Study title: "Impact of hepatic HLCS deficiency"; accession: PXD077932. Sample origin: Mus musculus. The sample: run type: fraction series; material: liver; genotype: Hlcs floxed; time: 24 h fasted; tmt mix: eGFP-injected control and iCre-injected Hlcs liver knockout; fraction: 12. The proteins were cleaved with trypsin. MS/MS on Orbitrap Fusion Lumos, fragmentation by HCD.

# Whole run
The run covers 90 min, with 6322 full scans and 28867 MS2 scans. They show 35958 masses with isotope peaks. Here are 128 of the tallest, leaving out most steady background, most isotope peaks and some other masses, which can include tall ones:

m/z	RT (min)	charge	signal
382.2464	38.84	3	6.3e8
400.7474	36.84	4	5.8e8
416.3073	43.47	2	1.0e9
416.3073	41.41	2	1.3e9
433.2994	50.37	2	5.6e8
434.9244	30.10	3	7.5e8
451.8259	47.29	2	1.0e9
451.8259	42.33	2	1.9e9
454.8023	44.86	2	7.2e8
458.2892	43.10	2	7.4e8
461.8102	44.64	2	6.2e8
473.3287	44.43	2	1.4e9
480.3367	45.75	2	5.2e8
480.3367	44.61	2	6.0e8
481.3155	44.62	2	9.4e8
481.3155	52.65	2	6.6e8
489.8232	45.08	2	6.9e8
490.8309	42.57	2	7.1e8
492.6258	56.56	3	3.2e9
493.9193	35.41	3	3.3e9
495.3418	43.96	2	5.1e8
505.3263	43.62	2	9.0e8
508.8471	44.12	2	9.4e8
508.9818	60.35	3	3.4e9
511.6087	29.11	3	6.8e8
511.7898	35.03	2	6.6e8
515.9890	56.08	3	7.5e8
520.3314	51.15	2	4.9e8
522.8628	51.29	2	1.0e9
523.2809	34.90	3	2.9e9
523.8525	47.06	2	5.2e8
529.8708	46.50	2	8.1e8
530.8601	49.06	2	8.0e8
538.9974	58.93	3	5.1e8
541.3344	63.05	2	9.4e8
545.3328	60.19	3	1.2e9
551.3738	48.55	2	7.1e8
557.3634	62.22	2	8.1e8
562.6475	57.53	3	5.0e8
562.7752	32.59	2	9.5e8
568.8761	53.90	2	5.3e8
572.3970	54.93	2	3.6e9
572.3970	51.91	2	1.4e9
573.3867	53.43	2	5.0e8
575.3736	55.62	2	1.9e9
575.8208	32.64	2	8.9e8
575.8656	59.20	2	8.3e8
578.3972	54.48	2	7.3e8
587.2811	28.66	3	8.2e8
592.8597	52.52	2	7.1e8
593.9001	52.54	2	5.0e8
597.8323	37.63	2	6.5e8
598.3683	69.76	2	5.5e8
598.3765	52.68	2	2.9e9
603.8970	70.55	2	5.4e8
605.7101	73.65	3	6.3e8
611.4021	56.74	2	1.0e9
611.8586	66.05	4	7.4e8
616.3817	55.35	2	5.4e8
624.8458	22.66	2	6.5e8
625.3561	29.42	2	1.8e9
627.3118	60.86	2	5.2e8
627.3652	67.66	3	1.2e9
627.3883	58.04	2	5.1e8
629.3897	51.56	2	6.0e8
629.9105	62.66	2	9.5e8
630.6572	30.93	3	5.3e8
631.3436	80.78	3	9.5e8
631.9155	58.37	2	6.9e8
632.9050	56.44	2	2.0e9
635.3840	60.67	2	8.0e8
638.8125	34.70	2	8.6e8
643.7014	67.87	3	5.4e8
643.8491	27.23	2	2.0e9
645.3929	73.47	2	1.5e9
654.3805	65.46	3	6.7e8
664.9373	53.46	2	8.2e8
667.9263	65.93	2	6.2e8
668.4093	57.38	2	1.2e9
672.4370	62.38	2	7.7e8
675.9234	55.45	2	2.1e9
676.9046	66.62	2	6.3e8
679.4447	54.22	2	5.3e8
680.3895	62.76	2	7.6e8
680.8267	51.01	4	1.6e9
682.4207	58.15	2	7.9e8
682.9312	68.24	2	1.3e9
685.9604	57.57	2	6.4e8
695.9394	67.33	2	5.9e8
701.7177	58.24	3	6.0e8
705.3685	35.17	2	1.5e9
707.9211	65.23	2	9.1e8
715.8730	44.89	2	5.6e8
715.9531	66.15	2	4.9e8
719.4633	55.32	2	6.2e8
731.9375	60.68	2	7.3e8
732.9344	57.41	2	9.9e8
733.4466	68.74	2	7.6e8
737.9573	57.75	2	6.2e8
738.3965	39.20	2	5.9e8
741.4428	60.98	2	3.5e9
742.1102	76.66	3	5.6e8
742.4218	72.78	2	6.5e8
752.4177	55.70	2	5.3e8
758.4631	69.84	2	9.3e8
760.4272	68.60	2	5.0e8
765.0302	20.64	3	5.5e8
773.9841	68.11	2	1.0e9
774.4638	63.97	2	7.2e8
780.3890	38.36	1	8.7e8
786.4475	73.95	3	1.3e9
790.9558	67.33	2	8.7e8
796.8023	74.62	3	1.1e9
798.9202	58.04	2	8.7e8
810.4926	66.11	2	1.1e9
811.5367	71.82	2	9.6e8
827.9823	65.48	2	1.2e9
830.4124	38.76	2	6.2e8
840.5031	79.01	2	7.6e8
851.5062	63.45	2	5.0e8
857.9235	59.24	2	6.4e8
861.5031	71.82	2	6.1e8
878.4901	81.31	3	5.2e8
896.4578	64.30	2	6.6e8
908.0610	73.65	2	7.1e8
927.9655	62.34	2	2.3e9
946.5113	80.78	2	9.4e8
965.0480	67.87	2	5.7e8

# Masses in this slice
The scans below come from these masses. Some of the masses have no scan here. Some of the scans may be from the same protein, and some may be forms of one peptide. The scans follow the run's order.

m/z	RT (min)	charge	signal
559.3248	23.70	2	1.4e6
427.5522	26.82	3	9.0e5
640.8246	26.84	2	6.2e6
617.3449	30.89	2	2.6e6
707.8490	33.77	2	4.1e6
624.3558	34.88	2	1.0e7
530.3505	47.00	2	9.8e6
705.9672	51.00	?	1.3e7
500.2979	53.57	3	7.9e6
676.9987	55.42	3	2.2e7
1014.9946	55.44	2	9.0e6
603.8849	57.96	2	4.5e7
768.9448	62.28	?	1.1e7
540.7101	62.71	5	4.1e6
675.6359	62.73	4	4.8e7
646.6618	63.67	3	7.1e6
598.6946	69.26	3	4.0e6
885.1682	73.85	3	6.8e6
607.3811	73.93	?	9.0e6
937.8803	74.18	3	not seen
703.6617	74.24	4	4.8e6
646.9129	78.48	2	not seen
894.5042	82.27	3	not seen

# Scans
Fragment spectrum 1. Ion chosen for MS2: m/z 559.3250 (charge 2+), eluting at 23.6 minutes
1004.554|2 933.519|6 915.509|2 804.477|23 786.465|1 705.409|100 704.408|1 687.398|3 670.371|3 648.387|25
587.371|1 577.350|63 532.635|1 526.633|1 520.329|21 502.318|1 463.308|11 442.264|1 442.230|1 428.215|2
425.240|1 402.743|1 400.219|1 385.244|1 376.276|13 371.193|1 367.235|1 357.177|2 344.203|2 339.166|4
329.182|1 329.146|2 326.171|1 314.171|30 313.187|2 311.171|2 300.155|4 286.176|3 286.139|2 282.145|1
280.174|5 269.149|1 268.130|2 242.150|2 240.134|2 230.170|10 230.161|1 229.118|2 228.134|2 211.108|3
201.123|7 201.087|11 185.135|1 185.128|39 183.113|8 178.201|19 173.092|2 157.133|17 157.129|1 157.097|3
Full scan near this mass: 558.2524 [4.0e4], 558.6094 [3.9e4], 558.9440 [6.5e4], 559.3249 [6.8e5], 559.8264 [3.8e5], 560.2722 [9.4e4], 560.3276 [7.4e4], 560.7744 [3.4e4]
Leading candidate: IAEVGAGGSK(tmt)
Confidence: 99%
Fragment assignments: 157.097 is internal VG | 157.133 is a2 | 173.092 is internal AE-CO | 185.128 is b2 | 201.087 is internal AE | 201.123 is internal EV-CO | 211.108 is internal EV-H2O | 228.134 is internal VGA | 229.118 is internal EV | 230.170 is intact tag | 268.130 is internal EVG-H2O | 282.145 is internal AEV-H2O | 286.139 is internal EVG | 286.176 is a3 | 300.155 is internal AEV | 314.171 is b3 | 344.203 is y6-H2O 2+ | 357.177 is internal AEVG | 376.276 is y1 | 402.743 is y7 2+ | 463.308 is y2 | 502.318 is y3-H2O | 520.329 is y3 | 577.350 is y4 | 648.387 is y5 | 687.398 is y6-H2O | 705.409 is y6 | 786.465 is y7-H2O | 804.477 is y7 | 915.509 is y8-H2O | 933.519 is y8 | 1004.554 is y9

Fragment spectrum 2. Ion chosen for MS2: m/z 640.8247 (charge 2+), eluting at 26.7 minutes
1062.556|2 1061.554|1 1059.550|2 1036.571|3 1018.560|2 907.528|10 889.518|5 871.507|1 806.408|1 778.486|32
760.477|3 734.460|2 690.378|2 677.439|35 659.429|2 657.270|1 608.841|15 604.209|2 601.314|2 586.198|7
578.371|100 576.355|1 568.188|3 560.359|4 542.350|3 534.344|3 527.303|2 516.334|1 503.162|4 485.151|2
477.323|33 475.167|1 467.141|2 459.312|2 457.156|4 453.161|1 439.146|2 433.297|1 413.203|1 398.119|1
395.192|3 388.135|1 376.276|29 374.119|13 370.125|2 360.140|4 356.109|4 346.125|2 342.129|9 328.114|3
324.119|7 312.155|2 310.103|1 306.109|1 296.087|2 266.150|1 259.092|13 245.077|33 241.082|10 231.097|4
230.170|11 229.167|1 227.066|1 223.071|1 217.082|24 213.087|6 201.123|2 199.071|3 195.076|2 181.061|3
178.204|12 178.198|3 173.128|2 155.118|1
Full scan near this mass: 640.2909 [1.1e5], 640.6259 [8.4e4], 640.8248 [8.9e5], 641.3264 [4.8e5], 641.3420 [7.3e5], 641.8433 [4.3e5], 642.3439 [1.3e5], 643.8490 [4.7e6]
Leading candidate: DEEETVTTK(tmt)
Confidence: 99%
Fragment assignments: 173.128 is internal TV-CO | 201.123 is internal TV | 213.087 is internal ET-H2O | 217.082 is a2 | 227.066 is b2-H2O | 230.170 is intact tag | 231.097 is internal ET | 241.082 is internal EE-H2O | 245.077 is b2 | 259.092 is internal EE | 342.129 is internal EET-H2O | 346.125 is a3 | 356.109 is b3-H2O | 360.140 is internal EET | 370.125 is internal EEE-H2O | 374.119 is b3 | 376.276 is y1 | 388.135 is internal EEE | 459.312 is y2-H2O | 475.167 is a4 | 477.323 is y2 | 485.151 is b4-H2O | 503.162 is b4 | 560.359 is y3-H2O | 578.371 is y3 | 586.198 is b5-H2O | 604.209 is b5 | 659.429 is y4-H2O | 677.439 is y4 | 760.477 is y5-H2O | 778.486 is y5 | 889.518 is y6-H2O | 907.528 is y6 | 1018.560 is y7-H2O | 1036.571 is y7

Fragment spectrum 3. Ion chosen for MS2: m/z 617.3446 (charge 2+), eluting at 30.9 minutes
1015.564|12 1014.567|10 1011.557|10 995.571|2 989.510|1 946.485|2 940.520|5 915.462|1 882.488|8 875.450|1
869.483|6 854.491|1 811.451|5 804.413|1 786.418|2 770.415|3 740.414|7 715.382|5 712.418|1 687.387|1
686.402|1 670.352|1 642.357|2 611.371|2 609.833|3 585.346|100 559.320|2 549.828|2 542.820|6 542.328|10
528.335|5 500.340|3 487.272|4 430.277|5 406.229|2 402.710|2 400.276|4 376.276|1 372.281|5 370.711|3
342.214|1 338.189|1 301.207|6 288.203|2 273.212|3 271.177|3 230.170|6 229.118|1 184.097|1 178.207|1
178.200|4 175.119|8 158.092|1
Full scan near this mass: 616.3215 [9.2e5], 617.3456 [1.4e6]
Leading candidate: (tmt)-AVQM(ox)EAALR
Confidence: 99%
Fragment assignments: 158.092 is y1-NH3 | 175.119 is y1 | 230.170 is intact tag | 271.177 is y2-NH3 | 273.212 is a1 | 288.203 is y2 | 301.207 is b1 | 342.214 is y3-NH3 | 372.281 is a2 | 400.276 is b2 | 430.277 is y4 | 500.340 is a3 | 528.335 is b3 | 559.320 is y5 | 585.346 is p-CH4SO 2+ | 611.371 is b4-CH4SO | 642.357 is y6-CH4SO | 740.414 is b5-CH4SO | 770.415 is y7-CH4SO | 804.413 is b5 | 811.451 is b6-CH4SO | 869.483 is y8-CH4SO | 875.450 is b6 | 882.488 is b7-CH4SO | 946.485 is b7 | 995.571 is b8-CH4SO

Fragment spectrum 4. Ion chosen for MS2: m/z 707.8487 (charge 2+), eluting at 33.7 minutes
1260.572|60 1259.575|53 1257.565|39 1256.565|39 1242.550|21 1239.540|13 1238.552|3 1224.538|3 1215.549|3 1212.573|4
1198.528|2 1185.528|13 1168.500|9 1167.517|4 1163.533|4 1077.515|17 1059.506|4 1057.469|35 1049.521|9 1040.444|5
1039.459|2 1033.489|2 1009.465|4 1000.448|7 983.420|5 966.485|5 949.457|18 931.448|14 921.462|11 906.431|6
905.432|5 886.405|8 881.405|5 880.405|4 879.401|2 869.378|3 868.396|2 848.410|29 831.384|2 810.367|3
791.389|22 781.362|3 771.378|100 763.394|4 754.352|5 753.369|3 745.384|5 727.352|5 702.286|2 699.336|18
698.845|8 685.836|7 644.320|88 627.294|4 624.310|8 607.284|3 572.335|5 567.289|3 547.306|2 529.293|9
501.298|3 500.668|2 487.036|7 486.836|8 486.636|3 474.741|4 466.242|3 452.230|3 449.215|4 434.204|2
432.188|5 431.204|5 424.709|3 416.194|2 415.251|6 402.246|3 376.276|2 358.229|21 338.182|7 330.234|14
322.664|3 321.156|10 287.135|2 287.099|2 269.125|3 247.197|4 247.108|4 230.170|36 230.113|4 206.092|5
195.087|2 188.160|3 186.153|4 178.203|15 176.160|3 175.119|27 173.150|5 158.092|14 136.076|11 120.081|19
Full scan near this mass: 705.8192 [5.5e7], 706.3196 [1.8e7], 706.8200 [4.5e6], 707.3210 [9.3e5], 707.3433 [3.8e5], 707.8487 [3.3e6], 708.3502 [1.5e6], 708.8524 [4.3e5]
Leading candidate: (tmt)-QGNDFGTQYR
Confidence: 99%
Fragment assignments: 120.081 is imm(F) | 136.076 is imm(Y) | 158.092 is y1-NH3 | 175.119 is y1 | 230.113 is internal TQ | 230.170 is intact tag | 269.125 is internal GTQ-H2O | 287.099 is internal GND | 287.135 is internal GTQ | 321.156 is y2-NH3 | 330.234 is a1 | 338.182 is y2 | 358.229 is b1 | 415.251 is b2 | 434.204 is internal FGTQ | 449.215 is y3-NH3 | 466.242 is y3 | 501.298 is a3 | 529.293 is b3 | 567.289 is y4 | 607.284 is y5-NH3 | 624.310 is y5 | 627.294 is b4-NH3 | 644.320 is b4 | 698.845 is p-H2O 2+ | 699.336 is p-NH3 2+ | 753.369 is y6-H2O | 754.352 is y6-NH3 | 763.394 is a5 | 771.378 is y6 | 791.389 is b5 | 831.384 is b6-NH3 | 848.410 is b6 | 868.396 is y7-H2O | 869.378 is y7-NH3 | 886.405 is y7 | 921.462 is a7 | 931.448 is b7-H2O | 949.457 is b7 | 983.420 is y8-NH3 | 1000.448 is y8 | 1039.459 is y9-H2O | 1040.444 is y9-NH3 | 1049.521 is a8 | 1057.469 is y9 | 1059.506 is b8-H2O | 1077.515 is b8

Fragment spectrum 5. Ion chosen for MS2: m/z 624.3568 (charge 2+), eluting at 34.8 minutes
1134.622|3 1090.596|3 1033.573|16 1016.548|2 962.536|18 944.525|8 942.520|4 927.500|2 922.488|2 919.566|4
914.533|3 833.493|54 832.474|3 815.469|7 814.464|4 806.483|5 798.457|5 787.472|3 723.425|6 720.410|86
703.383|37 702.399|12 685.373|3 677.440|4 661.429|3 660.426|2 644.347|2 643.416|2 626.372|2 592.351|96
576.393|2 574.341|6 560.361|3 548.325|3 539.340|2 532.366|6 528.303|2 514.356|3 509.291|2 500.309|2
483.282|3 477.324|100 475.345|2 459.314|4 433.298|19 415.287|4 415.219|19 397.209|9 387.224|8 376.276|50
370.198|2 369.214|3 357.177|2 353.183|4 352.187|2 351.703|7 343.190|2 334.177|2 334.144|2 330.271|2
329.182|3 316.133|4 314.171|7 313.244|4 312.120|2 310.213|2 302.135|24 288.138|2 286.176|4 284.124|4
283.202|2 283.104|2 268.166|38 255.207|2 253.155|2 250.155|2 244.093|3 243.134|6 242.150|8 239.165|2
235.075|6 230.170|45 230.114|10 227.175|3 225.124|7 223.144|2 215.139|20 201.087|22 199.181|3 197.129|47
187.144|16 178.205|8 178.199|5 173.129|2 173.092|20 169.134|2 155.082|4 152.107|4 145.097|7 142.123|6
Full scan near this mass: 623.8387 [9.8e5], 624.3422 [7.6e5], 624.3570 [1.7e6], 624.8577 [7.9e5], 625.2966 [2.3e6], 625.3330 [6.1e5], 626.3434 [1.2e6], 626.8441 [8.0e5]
Leading candidate: LTAELQDTK(tmt)
Confidence: 99%
Fragment assignments: 145.097 is internal TA-CO | 155.082 is internal TA-H2O | 173.092 is internal TA | 187.144 is a2 | 197.129 is b2-H2O | 201.087 is internal AE | 215.139 is b2 | 225.124 is internal EL-H2O | 230.170 is intact tag | 242.150 is internal LQ | 243.134 is internal EL | 244.093 is internal QD | 268.166 is b3-H2O | 284.124 is internal TAE-H2O | 286.176 is b3 | 302.135 is internal TAE | 314.171 is internal AEL | 351.703 is y4-H2O 2+ | 357.177 is internal LQD | 376.276 is y1 | 387.224 is a4 | 397.209 is b4-H2O | 415.219 is b4 | 459.314 is y2-H2O | 477.324 is y2 | 500.309 is a5 | 528.303 is b5 | 574.341 is y3-H2O | 592.351 is y3 | 702.399 is y4-H2O | 703.383 is y4-NH3 | 720.410 is y4 | 833.493 is y5 | 944.525 is y6-H2O | 962.536 is y6 | 1016.548 is y7-NH3 | 1033.573 is y7 | 1134.622 is y8

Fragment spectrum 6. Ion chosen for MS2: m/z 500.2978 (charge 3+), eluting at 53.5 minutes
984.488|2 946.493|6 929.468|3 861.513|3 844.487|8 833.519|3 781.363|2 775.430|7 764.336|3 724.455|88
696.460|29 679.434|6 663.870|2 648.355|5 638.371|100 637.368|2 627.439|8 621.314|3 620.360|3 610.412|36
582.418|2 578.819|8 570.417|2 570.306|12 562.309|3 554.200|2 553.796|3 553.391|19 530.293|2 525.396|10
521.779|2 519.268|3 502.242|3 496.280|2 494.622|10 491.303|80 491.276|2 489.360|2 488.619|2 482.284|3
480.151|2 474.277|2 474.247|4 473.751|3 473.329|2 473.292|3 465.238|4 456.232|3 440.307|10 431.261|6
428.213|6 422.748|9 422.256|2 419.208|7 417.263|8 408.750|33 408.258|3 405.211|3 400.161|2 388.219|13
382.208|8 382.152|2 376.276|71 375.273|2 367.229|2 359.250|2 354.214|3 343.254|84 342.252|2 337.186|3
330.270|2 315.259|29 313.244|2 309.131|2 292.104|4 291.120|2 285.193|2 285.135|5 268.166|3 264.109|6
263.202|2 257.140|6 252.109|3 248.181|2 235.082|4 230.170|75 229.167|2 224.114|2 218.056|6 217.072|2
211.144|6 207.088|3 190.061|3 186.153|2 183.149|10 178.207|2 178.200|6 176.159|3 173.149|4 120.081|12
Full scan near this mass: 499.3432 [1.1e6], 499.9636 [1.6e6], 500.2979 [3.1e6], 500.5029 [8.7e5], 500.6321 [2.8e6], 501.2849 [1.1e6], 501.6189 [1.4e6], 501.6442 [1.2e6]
Leading candidate: (tmt)-LPIGNHFDK(tmt)
Confidence: 99%
Fragment assignments: 120.081 is imm(F) | 183.149 is internal PI-CO | 211.144 is internal PI | 224.114 is internal NH-CO | 230.170 is intact tag | 252.109 is internal NH | 257.140 is internal HF-CO | 268.166 is internal PIG | 285.135 is internal HF | 309.131 is internal GNH | 315.259 is a1 | 343.254 is b1 | 359.250 is y1-NH3 | 376.276 is y1 | 382.208 is internal PIGN | 388.219 is y4 2+ | 400.161 is internal HFD | 422.256 is b6-H2O 2+ | 422.748 is b6-NH3 2+ | 431.261 is b6 2+ | 440.307 is b2 | 465.238 is y6-NH3 2+ | 473.292 is y2-H2O | 473.751 is y6 2+ | 474.277 is y2-NH3 | 491.303 is y2 | 494.622 is p-NH3 3+ | 496.280 is b7-NH3 2+ | 519.268 is internal PIGNH | 521.779 is y7-NH3 2+ | 525.396 is a3 | 530.293 is y7 2+ | 553.391 is b3 | 553.796 is b8-NH3 2+ | 562.309 is b8 2+ | 570.306 is y8-NH3 2+ | 578.819 is y8 2+ | 582.418 is a4 | 610.412 is b4 | 620.360 is y3-H2O | 638.371 is y3 | 696.460 is a5 | 724.455 is b5 | 775.430 is y4 | 833.519 is a6 | 844.487 is b6-NH3 | 861.513 is b6 | 929.468 is y6-NH3 | 946.493 is y6

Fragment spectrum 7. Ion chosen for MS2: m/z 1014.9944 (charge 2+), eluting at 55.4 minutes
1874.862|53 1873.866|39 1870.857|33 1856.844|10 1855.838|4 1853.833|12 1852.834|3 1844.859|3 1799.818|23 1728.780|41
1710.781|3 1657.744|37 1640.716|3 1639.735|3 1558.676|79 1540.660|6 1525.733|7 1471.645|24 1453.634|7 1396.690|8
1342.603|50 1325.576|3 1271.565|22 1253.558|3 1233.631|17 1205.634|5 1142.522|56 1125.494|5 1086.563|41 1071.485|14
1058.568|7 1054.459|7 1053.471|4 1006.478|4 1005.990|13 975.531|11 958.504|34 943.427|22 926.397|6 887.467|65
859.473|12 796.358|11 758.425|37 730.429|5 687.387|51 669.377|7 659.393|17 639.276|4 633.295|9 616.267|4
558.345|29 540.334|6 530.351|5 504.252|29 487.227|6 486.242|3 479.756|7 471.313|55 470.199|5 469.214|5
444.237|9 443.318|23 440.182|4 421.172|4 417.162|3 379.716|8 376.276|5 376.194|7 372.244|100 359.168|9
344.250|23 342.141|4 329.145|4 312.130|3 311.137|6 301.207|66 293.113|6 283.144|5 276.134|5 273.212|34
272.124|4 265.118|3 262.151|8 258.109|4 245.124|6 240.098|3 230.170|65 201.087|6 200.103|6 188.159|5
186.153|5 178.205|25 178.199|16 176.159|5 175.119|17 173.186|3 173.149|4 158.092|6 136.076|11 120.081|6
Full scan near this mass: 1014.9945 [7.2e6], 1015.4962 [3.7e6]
Leading candidate: (tmt)-AAVSEAEAQFYEQNSR
Confidence: 99%
Fragment assignments: 120.081 is imm(F) | 136.076 is imm(Y) | 158.092 is y1-NH3 | 175.119 is y1 | 200.103 is internal AQ | 201.087 is internal EA | 230.170 is intact tag | 240.098 is internal EQ-H2O | 245.124 is y2-NH3 | 258.109 is internal EQ | 262.151 is y2 | 265.118 is internal YE-CO | 272.124 is internal AEA | 273.212 is a1 | 276.134 is internal QF | 283.144 is internal FY-CO | 293.113 is internal YE | 301.207 is b1 | 311.137 is internal FY | 329.145 is internal EAQ | 344.250 is a2 | 359.168 is y3-NH3 | 372.244 is b2 | 376.194 is y3 | 417.162 is internal SEAE | 421.172 is internal YEQ | 440.182 is internal FYE | 443.318 is a3 | 471.313 is b3 | 486.242 is y4-H2O | 487.227 is y4-NH3 | 504.252 is y4 | 530.351 is a4 | 540.334 is b4-H2O | 558.345 is b4 | 616.267 is y5-NH3 | 633.295 is y5 | 659.393 is a5 | 669.377 is b5-H2O | 687.387 is b5 | 730.429 is a6 | 758.425 is b6 | 796.358 is y6 | 859.473 is a7 | 887.467 is b7 | 926.397 is y7-NH3 | 943.427 is y7 | 958.504 is b8 | 1005.990 is p-H2O 2+ | 1006.478 is p-NH3 2+ | 1053.471 is y8-H2O | 1054.459 is y8-NH3 | 1058.568 is a9 | 1071.485 is y8 | 1086.563 is b9 | 1125.494 is y9-NH3 | 1142.522 is y9 | 1205.634 is a10 | 1233.631 is b10 | 1253.558 is y10-H2O | 1271.565 is y10 | 1325.576 is y11-NH3 | 1342.603 is y11 | 1396.690 is b11 | 1453.634 is y12-H2O | 1471.645 is y12 | 1525.733 is b12 | 1540.660 is y13-H2O | 1558.676 is y13 | 1639.735 is y14-H2O | 1640.716 is y14-NH3 | 1657.744 is y14 | 1710.781 is y15-H2O | 1728.780 is y15

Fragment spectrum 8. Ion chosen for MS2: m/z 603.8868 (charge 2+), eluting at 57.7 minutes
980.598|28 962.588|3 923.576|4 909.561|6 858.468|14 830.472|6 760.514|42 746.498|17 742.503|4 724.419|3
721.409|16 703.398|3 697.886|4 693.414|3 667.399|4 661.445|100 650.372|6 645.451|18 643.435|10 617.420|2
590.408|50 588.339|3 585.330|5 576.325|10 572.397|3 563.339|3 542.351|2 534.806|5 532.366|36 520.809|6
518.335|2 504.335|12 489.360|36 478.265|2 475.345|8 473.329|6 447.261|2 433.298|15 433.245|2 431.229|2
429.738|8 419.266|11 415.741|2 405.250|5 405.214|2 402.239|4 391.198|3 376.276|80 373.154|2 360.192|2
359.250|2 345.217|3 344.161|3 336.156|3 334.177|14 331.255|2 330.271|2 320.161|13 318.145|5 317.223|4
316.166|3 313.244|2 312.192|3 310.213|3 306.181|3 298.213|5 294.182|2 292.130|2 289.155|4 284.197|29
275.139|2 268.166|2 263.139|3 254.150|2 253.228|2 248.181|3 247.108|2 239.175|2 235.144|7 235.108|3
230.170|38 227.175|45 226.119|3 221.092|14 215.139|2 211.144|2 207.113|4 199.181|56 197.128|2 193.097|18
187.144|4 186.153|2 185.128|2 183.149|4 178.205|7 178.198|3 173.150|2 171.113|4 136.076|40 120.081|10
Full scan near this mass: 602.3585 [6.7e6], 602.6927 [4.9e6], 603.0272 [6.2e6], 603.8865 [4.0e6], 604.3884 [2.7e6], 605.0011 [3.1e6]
Leading candidate: LLGYVATLK(tmt)
Confidence: 99%
Fragment assignments: 136.076 is imm(Y) | 171.113 is internal LG | 187.144 is internal TL-CO | 193.097 is internal GY-CO | 197.128 is internal TL-H2O | 199.181 is a2 | 215.139 is internal TL | 221.092 is internal GY | 227.175 is b2 | 230.170 is intact tag | 235.144 is internal YV-CO | 263.139 is internal YV | 284.197 is b3 | 320.161 is internal GYV | 334.177 is internal LGY | 359.250 is y1-NH3 | 376.276 is y1 | 391.198 is internal GYVA | 419.266 is a4 | 433.245 is internal LGYV | 447.261 is b4 | 489.360 is y2 | 572.397 is y3-H2O | 590.408 is y3 | 643.435 is y4-H2O | 661.445 is y4 | 742.503 is y5-H2O | 760.514 is y5 | 923.576 is y6 | 962.588 is y7-H2O | 980.598 is y7

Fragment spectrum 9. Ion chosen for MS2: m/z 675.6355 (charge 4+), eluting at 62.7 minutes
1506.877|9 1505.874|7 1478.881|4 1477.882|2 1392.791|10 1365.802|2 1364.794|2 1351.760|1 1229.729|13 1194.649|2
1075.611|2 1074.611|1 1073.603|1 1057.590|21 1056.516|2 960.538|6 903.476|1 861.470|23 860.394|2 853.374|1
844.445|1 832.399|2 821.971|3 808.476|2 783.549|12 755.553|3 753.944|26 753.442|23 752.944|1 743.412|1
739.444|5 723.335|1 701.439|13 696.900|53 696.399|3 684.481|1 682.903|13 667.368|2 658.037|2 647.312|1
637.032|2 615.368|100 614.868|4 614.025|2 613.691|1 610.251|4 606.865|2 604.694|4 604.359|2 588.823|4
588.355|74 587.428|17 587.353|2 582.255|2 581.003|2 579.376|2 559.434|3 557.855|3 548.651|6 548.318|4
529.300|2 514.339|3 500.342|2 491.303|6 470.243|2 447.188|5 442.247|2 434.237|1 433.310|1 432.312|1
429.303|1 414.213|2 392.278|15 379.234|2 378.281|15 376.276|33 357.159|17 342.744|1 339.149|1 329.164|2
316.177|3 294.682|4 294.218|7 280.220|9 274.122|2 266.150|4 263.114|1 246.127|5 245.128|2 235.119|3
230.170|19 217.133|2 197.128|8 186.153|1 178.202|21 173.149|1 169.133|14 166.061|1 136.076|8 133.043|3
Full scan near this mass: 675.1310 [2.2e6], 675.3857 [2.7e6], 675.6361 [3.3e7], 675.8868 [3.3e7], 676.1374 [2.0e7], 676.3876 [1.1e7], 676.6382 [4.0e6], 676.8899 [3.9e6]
Leading candidate: (tmt)-K(tmt)PVPFSDYIHPVC(cam)LPDK(tmt)
Confidence: 99%
Fragment assignments: 133.043 is imm(C(cam)) | 136.076 is imm(Y) | 169.133 is internal PV-CO | 197.128 is internal PV | 217.133 is internal PF-CO | 230.170 is intact tag | 235.119 is internal HP | 245.128 is internal PF | 246.127 is internal C(cam)L-CO | 274.122 is internal C(cam)L | 294.218 is b1 2+ | 294.682 is y3 2+ | 342.744 is b2 2+ | 357.159 is internal PVC(cam) | 376.276 is y1 | 392.278 is b3 2+ | 414.213 is internal YIH | 447.188 is internal PFSD | 470.243 is internal PVC(cam)L | 491.303 is y2 | 514.339 is b5 2+ | 529.300 is y7 2+ | 548.318 is b10 3+ | 548.651 is b10 3+ M+1 | 557.855 is b6 2+ | 559.434 is a1 | 587.428 is b1 | 588.355 is y3 | 588.823 is y8-H2O 2+ | 610.251 is internal PFSDY | 613.691 is b12 3+ | 614.025 is b12 3+ M+1 | 615.368 is b7 2+ | 684.481 is b2 | 696.900 is b8 2+ | 701.439 is y4 | 723.335 is internal PFSDYI | 753.442 is b9 2+ | 753.944 is b9 2+ M+1 | 755.553 is a3 | 783.549 is b3 | 821.971 is b10 2+ | 844.445 is y5-NH3 | 861.470 is y5 | 960.538 is y6 | 1057.590 is y7 | 1194.649 is y8 | 1229.729 is b7 | 1364.794 is a8 | 1365.802 is a8 M+1 | 1392.791 is b8 | 1477.882 is a9 | 1478.881 is a9 M+1 | 1505.874 is b9 | 1506.877 is b9 M+1

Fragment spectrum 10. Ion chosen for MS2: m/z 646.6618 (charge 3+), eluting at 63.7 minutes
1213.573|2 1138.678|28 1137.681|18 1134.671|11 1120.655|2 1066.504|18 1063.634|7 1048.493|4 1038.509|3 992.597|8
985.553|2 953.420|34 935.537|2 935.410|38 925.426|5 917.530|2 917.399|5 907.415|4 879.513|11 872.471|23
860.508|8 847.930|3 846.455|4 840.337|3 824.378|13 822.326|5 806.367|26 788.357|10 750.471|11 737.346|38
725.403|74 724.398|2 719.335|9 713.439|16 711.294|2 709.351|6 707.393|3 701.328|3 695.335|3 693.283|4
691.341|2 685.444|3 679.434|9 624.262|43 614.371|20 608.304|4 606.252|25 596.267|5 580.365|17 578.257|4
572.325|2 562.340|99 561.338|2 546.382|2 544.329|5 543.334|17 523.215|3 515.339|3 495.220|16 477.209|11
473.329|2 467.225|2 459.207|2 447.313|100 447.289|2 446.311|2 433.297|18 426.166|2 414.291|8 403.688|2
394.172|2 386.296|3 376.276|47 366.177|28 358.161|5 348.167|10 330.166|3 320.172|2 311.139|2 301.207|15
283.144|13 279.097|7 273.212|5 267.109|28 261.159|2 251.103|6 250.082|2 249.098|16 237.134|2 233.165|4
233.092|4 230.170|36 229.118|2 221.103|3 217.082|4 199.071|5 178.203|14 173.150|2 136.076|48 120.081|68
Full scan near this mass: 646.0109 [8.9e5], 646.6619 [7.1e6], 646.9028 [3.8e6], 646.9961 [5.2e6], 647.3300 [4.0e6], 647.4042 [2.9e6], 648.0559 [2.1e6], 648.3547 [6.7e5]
Leading candidate: EHVEEISELFYDAK(tmt)
Confidence: 99%
Fragment assignments: 120.081 is imm(F) | 136.076 is imm(Y) | 199.071 is internal SE-H2O | 217.082 is internal SE | 229.118 is internal VE | 230.170 is intact tag | 233.165 is internal LF-CO | 237.134 is internal HV | 249.098 is b2-H2O | 251.103 is internal YD-CO | 261.159 is internal LF | 267.109 is b2 | 279.097 is internal YD | 283.144 is internal FY-CO | 311.139 is internal FY | 330.166 is internal EIS | 348.167 is b3-H2O | 358.161 is internal VEE | 366.177 is b3 | 376.276 is y1 | 403.688 is b7-H2O 2+ | 426.166 is internal FYD | 447.313 is y2 | 459.207 is internal EEIS | 467.225 is a4 | 477.209 is b8 2+ | 495.220 is b4 | 544.329 is y3-H2O | 562.340 is y3 | 596.267 is a5 | 606.252 is b5-H2O | 624.262 is b5 | 707.393 is y4-H2O | 709.351 is a6 | 719.335 is b6-H2O | 725.403 is y4 | 737.346 is b6 | 806.367 is b7-H2O | 824.378 is b7 | 872.471 is y5 | 925.426 is a8 | 935.410 is b8-H2O | 953.420 is b8 | 985.553 is y6 | 1038.509 is a9 | 1048.493 is b9-H2O | 1066.504 is b9 | 1213.573 is b10

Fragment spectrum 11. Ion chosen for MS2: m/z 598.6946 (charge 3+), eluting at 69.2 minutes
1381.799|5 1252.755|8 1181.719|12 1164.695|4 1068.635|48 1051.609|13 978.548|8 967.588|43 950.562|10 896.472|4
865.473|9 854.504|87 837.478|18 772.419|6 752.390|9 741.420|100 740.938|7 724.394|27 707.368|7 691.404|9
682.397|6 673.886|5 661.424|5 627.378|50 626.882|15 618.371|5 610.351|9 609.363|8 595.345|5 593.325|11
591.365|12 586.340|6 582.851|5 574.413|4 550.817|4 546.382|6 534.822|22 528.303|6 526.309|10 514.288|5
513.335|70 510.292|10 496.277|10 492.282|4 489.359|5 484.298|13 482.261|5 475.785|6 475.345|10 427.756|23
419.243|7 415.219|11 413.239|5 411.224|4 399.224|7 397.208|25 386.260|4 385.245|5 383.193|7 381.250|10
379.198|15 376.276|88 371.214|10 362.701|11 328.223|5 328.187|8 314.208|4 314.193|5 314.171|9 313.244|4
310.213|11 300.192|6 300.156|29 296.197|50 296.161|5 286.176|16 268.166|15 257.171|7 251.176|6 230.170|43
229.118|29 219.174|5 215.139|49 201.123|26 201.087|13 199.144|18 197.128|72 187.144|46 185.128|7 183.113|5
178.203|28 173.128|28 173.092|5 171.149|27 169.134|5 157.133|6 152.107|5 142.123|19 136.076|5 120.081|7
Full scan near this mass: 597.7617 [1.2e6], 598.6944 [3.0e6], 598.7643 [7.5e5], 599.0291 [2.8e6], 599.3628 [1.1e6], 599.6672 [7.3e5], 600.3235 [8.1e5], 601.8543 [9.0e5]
Leading candidate: ITVVEALTLLNNHK(tmt)
Confidence: 99%
Fragment assignments: 157.133 is internal AL-CO | 171.149 is internal VV-CO | 173.092 is internal EA-CO | 173.128 is internal TV-CO | 183.113 is internal TV-H2O | 185.128 is internal AL | 187.144 is a2 | 197.128 is b2-H2O | 199.144 is internal VV | 201.087 is internal EA | 201.123 is internal TV | 215.139 is b2 | 229.118 is internal VE | 230.170 is intact tag | 257.171 is y2 2+ | 268.166 is internal ALT-H2O | 286.176 is internal ALT | 296.161 is internal EAL-H2O | 296.197 is b3-H2O | 300.156 is internal VEA | 300.192 is internal TVV | 310.213 is internal LTL-H2O | 314.171 is internal EAL | 314.193 is y3 2+ | 314.208 is b3 | 328.187 is internal VVE | 328.223 is internal LTL | 362.701 is y4-NH3 2+ | 371.214 is y4 2+ | 376.276 is y1 | 399.224 is internal VVEA | 413.239 is internal VEAL | 415.219 is internal EALT | 419.243 is y5-NH3 2+ | 427.756 is y5 2+ | 475.785 is y6-NH3 2+ | 484.298 is y6 2+ | 513.335 is y2 | 526.309 is y7-NH3 2+ | 534.822 is y7 2+ | 582.851 is y8-NH3 2+ | 591.365 is y8 2+ | 595.345 is b6-H2O | 609.363 is y3-H2O | 610.351 is y3-NH3 | 618.371 is y9-NH3 2+ | 626.882 is y9 2+ | 627.378 is y3 | 682.397 is y10-H2O 2+ | 691.404 is y10 2+ | 724.394 is y4-NH3 | 740.938 is y11 2+ | 741.420 is y4 | 837.478 is y5-NH3 | 854.504 is y5 | 950.562 is y6-NH3 | 967.588 is y6 | 1051.609 is y7-NH3 | 1068.635 is y7 | 1164.695 is y8-NH3 | 1181.719 is y8 | 1252.755 is y9 | 1381.799 is y10

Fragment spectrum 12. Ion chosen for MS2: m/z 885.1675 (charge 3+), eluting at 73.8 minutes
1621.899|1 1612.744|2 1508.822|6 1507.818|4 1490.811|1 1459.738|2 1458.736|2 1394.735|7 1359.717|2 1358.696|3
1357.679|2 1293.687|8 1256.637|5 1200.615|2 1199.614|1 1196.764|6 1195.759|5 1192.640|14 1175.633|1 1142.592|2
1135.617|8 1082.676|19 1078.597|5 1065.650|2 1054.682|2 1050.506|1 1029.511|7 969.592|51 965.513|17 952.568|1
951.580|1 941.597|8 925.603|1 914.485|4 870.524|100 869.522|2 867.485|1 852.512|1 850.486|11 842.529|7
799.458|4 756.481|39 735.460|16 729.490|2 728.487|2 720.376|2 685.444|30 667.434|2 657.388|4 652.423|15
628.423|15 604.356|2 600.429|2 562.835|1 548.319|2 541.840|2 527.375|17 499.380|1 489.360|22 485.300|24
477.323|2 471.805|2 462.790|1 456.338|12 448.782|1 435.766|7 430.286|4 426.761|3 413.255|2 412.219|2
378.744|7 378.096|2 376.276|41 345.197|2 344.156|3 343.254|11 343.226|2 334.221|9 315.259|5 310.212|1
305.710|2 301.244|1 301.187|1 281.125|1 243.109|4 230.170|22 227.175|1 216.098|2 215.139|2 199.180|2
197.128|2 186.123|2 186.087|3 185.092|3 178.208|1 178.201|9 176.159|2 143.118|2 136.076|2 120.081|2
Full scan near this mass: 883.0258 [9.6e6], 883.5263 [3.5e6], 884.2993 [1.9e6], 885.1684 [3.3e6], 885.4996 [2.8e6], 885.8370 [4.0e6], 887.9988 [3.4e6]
Leading candidate: (tmt)-ILATGANVILTTGGIDDM(ox)YLK(tmt)
Confidence: 99%
Fragment assignments: 136.076 is imm(Y) | 186.087 is internal AN | 197.128 is internal LT-H2O | 199.180 is internal IL-CO | 215.139 is internal LT | 216.098 is internal TGG | 227.175 is internal IL | 230.170 is intact tag | 243.109 is internal GAN | 315.259 is a1 | 343.254 is b1 | 344.156 is internal TGAN | 376.276 is y1 | 378.096 is internal DDM(ox) | 456.338 is b2 | 489.360 is y2 | 499.380 is a3 | 527.375 is b3 | 600.429 is a4 | 628.423 is b4 | 652.423 is y3 | 667.434 is b5-H2O | 685.444 is b5 | 728.487 is a6 | 735.460 is y4-CH4SO | 756.481 is b6 | 799.458 is y4 | 842.529 is a7 | 850.486 is y5-CH4SO | 852.512 is b7-H2O | 870.524 is b7 | 914.485 is y5 | 941.597 is a8 | 951.580 is b8-H2O | 952.568 is b8-NH3 | 965.513 is y6-CH4SO | 969.592 is b8 | 1029.511 is y6 | 1054.682 is a9 | 1065.650 is b9-NH3 | 1078.597 is y7-CH4SO | 1082.676 is b9 | 1135.617 is y8-CH4SO | 1142.592 is y7 | 1192.640 is y9-CH4SO | 1195.759 is b10 | 1196.764 is b10 M+1 | 1199.614 is y8 | 1256.637 is y9 | 1293.687 is y10-CH4SO | 1357.679 is y10 | 1394.735 is y11-CH4SO | 1458.736 is y11 | 1459.738 is y11 M+1 | 1507.818 is y12-CH4SO | 1508.822 is y12-CH4SO M+1

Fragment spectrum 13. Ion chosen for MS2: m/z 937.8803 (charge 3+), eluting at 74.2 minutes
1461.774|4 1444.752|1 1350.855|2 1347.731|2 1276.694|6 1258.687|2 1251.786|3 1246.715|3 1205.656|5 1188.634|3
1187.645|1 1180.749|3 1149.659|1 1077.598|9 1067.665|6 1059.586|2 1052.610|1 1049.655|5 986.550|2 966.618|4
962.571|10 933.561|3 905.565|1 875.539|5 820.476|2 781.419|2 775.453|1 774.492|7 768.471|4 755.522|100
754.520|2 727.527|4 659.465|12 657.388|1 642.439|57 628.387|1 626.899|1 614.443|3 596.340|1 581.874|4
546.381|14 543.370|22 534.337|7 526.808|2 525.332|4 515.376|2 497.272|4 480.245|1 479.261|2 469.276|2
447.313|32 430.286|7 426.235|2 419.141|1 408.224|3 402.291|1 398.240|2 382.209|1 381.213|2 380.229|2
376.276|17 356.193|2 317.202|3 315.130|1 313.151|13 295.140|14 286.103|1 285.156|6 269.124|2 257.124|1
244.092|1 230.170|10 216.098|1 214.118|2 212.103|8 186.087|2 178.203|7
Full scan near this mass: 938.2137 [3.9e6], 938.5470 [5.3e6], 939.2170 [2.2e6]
Leading candidate: (tmt)-SLLVIPNTLAVNAAQDSTDLVAK(tmt)
Confidence: 99%
Fragment assignments: 186.087 is internal NA | 212.103 is internal PN | 214.118 is internal VN | 216.098 is internal NT | 230.170 is intact tag | 244.092 is internal QD | 257.124 is internal NAA | 285.156 is internal AVN | 295.140 is internal PNT-H2O | 313.151 is internal PNT | 315.130 is internal AQD | 317.202 is b1 | 356.193 is internal AVNA | 376.276 is y1 | 398.240 is internal LAVN | 402.291 is a2 | 419.141 is internal DSTD | 426.235 is internal IPNT | 430.286 is b2 | 447.313 is y2 | 497.272 is internal PNTLA | 515.376 is a3 | 543.370 is b3 | 546.381 is y3 | 596.340 is internal PNTLAV | 614.443 is a4 | 642.439 is b4 | 659.465 is y4 | 727.527 is a5 | 755.522 is b5 | 774.492 is y5 | 875.539 is y6 | 962.571 is y7 | 966.618 is b7 | 1049.655 is b8-H2O | 1059.586 is y8-H2O | 1067.665 is b8 | 1077.598 is y8 | 1180.749 is b9 | 1187.645 is y9-H2O | 1188.634 is y9-NH3 | 1205.656 is y9 | 1251.786 is b10 | 1258.687 is y10-H2O | 1276.694 is y10 | 1347.731 is y11 | 1350.855 is b11 | 1444.752 is y12-NH3 | 1461.774 is y12

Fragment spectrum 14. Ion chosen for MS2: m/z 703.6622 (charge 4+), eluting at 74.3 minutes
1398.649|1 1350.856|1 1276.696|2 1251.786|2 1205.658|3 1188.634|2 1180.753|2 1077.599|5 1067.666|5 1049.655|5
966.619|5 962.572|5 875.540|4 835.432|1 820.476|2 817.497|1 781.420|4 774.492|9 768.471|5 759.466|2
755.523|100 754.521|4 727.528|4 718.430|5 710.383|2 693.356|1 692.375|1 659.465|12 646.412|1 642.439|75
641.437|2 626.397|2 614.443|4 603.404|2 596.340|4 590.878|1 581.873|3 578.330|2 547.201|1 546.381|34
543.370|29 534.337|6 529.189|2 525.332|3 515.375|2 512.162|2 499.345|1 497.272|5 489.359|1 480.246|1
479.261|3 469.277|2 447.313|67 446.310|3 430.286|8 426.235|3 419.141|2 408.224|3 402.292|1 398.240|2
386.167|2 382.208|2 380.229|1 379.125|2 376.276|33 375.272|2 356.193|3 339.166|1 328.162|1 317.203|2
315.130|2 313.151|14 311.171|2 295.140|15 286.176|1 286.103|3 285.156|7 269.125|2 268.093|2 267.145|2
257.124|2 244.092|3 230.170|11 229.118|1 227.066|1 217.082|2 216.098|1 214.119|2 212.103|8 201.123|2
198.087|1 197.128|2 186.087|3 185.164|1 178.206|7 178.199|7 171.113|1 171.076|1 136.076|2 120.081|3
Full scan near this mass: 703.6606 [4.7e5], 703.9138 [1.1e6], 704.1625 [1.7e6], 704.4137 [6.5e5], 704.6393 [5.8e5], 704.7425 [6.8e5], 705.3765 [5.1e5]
Same neutral mass as scan 13, in a different charge state and at about the same time. Recurring here: scan 13's y3, y4, y5, y6, y7, y8, y9 and y10.
Leading candidate: (tmt)-SLLVIPNTLAVNAAQDSTDLVAK(tmt)
Confidence: 99%
Fragment assignments: 171.113 is internal AV | 186.087 is internal NA | 198.087 is internal NT-H2O | 201.123 is internal DL-CO | 212.103 is internal PN | 214.119 is internal VN | 216.098 is internal NT | 217.082 is internal TD | 229.118 is internal DL | 230.170 is intact tag | 244.092 is internal QD | 257.124 is internal NAA | 285.156 is internal AVN | 286.176 is internal TLA | 295.140 is internal PNT-H2O | 313.151 is internal PNT | 315.130 is internal AQD | 317.203 is b1 | 356.193 is internal AVNA | 376.276 is y1 | 386.167 is internal AAQD | 398.240 is internal LAVN | 402.292 is a2 | 419.141 is internal DSTD | 426.235 is internal IPNT | 430.286 is b2 | 447.313 is y2 | 497.272 is internal PNTLA | 515.375 is a3 | 543.370 is b3 | 546.381 is y3 | 596.340 is y21 4+ | 614.443 is a4 | 642.439 is b4 | 659.465 is y4 | 727.528 is a5 | 755.523 is b5 | 774.492 is y5 | 875.540 is y6 | 962.572 is y7 | 966.619 is b7 | 1049.655 is b8-H2O | 1067.666 is b8 | 1077.599 is y8 | 1180.753 is b9 | 1188.634 is y9-NH3 | 1205.658 is y9 | 1251.786 is b10 | 1276.696 is y10 | 1350.856 is b11

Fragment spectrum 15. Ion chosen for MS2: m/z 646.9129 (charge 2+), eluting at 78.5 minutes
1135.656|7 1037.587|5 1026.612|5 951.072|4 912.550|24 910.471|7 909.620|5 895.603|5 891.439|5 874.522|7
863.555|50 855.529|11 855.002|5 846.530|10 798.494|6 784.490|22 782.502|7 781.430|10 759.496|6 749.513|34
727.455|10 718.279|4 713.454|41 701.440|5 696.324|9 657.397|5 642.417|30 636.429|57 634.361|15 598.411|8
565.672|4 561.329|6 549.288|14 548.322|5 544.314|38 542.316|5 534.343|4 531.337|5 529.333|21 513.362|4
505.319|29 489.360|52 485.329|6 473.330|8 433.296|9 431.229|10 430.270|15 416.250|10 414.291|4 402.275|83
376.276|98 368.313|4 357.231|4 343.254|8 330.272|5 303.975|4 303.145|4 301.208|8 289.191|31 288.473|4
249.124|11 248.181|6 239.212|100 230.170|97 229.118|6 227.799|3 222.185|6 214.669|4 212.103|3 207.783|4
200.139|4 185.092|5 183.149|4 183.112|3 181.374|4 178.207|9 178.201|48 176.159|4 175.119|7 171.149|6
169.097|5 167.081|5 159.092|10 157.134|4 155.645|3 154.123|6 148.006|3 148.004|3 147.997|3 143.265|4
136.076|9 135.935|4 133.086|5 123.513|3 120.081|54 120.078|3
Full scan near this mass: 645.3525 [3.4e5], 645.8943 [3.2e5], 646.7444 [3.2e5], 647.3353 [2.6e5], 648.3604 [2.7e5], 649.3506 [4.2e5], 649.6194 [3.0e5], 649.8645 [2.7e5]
Leading candidate: unknown

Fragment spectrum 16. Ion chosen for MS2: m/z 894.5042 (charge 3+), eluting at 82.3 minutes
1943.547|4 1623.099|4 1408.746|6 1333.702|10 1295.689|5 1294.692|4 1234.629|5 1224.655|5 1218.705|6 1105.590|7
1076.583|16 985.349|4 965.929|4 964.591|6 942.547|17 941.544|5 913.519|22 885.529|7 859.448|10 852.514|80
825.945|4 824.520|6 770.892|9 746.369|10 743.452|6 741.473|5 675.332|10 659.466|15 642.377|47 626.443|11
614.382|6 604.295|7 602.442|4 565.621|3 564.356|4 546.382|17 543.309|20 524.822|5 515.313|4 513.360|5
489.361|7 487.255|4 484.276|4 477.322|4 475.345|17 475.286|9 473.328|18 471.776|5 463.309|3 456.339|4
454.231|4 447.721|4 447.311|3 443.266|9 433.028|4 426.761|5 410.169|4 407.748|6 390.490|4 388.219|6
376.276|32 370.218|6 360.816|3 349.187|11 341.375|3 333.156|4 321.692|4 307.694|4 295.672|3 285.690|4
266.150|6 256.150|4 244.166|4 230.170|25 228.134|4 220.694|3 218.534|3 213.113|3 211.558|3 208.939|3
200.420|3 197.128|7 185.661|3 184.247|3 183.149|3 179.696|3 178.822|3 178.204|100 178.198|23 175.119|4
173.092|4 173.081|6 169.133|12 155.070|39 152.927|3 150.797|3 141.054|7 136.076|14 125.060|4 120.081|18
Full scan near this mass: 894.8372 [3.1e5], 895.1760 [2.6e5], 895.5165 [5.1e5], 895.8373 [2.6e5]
Leading candidate: (tmt)-IIGIN(deam)GDYFANMVVDAVLAVK(tmt)
Confidence: 99%
Fragment assignments: 120.081 is imm(F) | 136.076 is imm(Y) | 230.170 is intact tag | 376.276 is y1 | 456.339 is b2 | 475.345 is y2 | 513.360 is b3 | 546.382 is y3 | 626.443 is b4 | 659.466 is y4 | 741.473 is b5 | 885.529 is a7 | 913.519 is b7 | 1076.583 is b8 | 1294.692 is b10 | 1295.689 is b10 M+1

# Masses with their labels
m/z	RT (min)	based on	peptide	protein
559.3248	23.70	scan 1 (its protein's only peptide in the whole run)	IAEVGAGGSK(tmt)	Purb (rests on one peptide)
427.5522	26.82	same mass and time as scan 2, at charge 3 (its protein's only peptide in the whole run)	DEEETVTTK(tmt)	Clint1 (rests on one peptide)
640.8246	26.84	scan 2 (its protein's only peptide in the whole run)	DEEETVTTK(tmt)	Clint1 (rests on one peptide)
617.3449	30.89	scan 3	(tmt)-AVQM(ox)EAALR	Msra
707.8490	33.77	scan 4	(tmt)-QGNDFGTQYR	Msra
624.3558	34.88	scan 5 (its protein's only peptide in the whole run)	LTAELQDTK(tmt)	Myo18a (rests on one peptide)
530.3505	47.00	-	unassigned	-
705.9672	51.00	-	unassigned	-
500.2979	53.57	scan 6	(tmt)-LPIGNHFDK(tmt)	Ndufaf4
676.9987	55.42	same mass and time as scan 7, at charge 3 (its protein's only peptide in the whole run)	(tmt)-AAVSEAEAQFYEQNSR	Naglu (rests on one peptide)
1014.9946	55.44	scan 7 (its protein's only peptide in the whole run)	(tmt)-AAVSEAEAQFYEQNSR	Naglu (rests on one peptide)
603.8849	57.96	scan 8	LLGYVATLK(tmt)	Csde1
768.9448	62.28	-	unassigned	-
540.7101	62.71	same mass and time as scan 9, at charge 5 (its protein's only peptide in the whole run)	(tmt)-K(tmt)PVPFSDYIHPVC(cam)LPDK(tmt)	F2 (rests on one peptide)
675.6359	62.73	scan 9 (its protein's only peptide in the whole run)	(tmt)-K(tmt)PVPFSDYIHPVC(cam)LPDK(tmt)	F2 (rests on one peptide)
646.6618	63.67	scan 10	EHVEEISELFYDAK(tmt)	Ruvbl1
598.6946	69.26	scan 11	ITVVEALTLLNNHK(tmt)	Ndufaf4
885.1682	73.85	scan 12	(tmt)-ILATGANVILTTGGIDDM(ox)YLK(tmt)	Tcp1
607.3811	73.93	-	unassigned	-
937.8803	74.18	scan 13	(tmt)-SLLVIPNTLAVNAAQDSTDLVAK(tmt)	Tcp1
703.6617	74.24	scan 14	(tmt)-SLLVIPNTLAVNAAQDSTDLVAK(tmt)	Tcp1
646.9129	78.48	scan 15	unassigned	-
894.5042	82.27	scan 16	(tmt)-IIGIN(deam)GDYFANMVVDAVLAVK(tmt)	Tcp1

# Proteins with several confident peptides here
- Scans 3 and 4: 2 peptides of Mitochondrial peptide methionine sulfoxide reductase (Msra, Q9D6Y7). These scans cover residues 147-156 and 164-172 of its 233 residues.
- Scans 6 and 11: 2 peptides of NADH dehydrogenase [ubiquinone] 1 alpha subcomplex assembly factor 4 (Ndufaf4, Q9D1H6). These scans cover residues 94-102 and 112-125 of its 173 residues.
- Scans 12, 13, 14 and 16: 3 peptides of T-complex protein 1 subunit alpha (Tcp1, P11983). These scans cover residues 160-180, 278-298 and 444-466 of its 556 residues.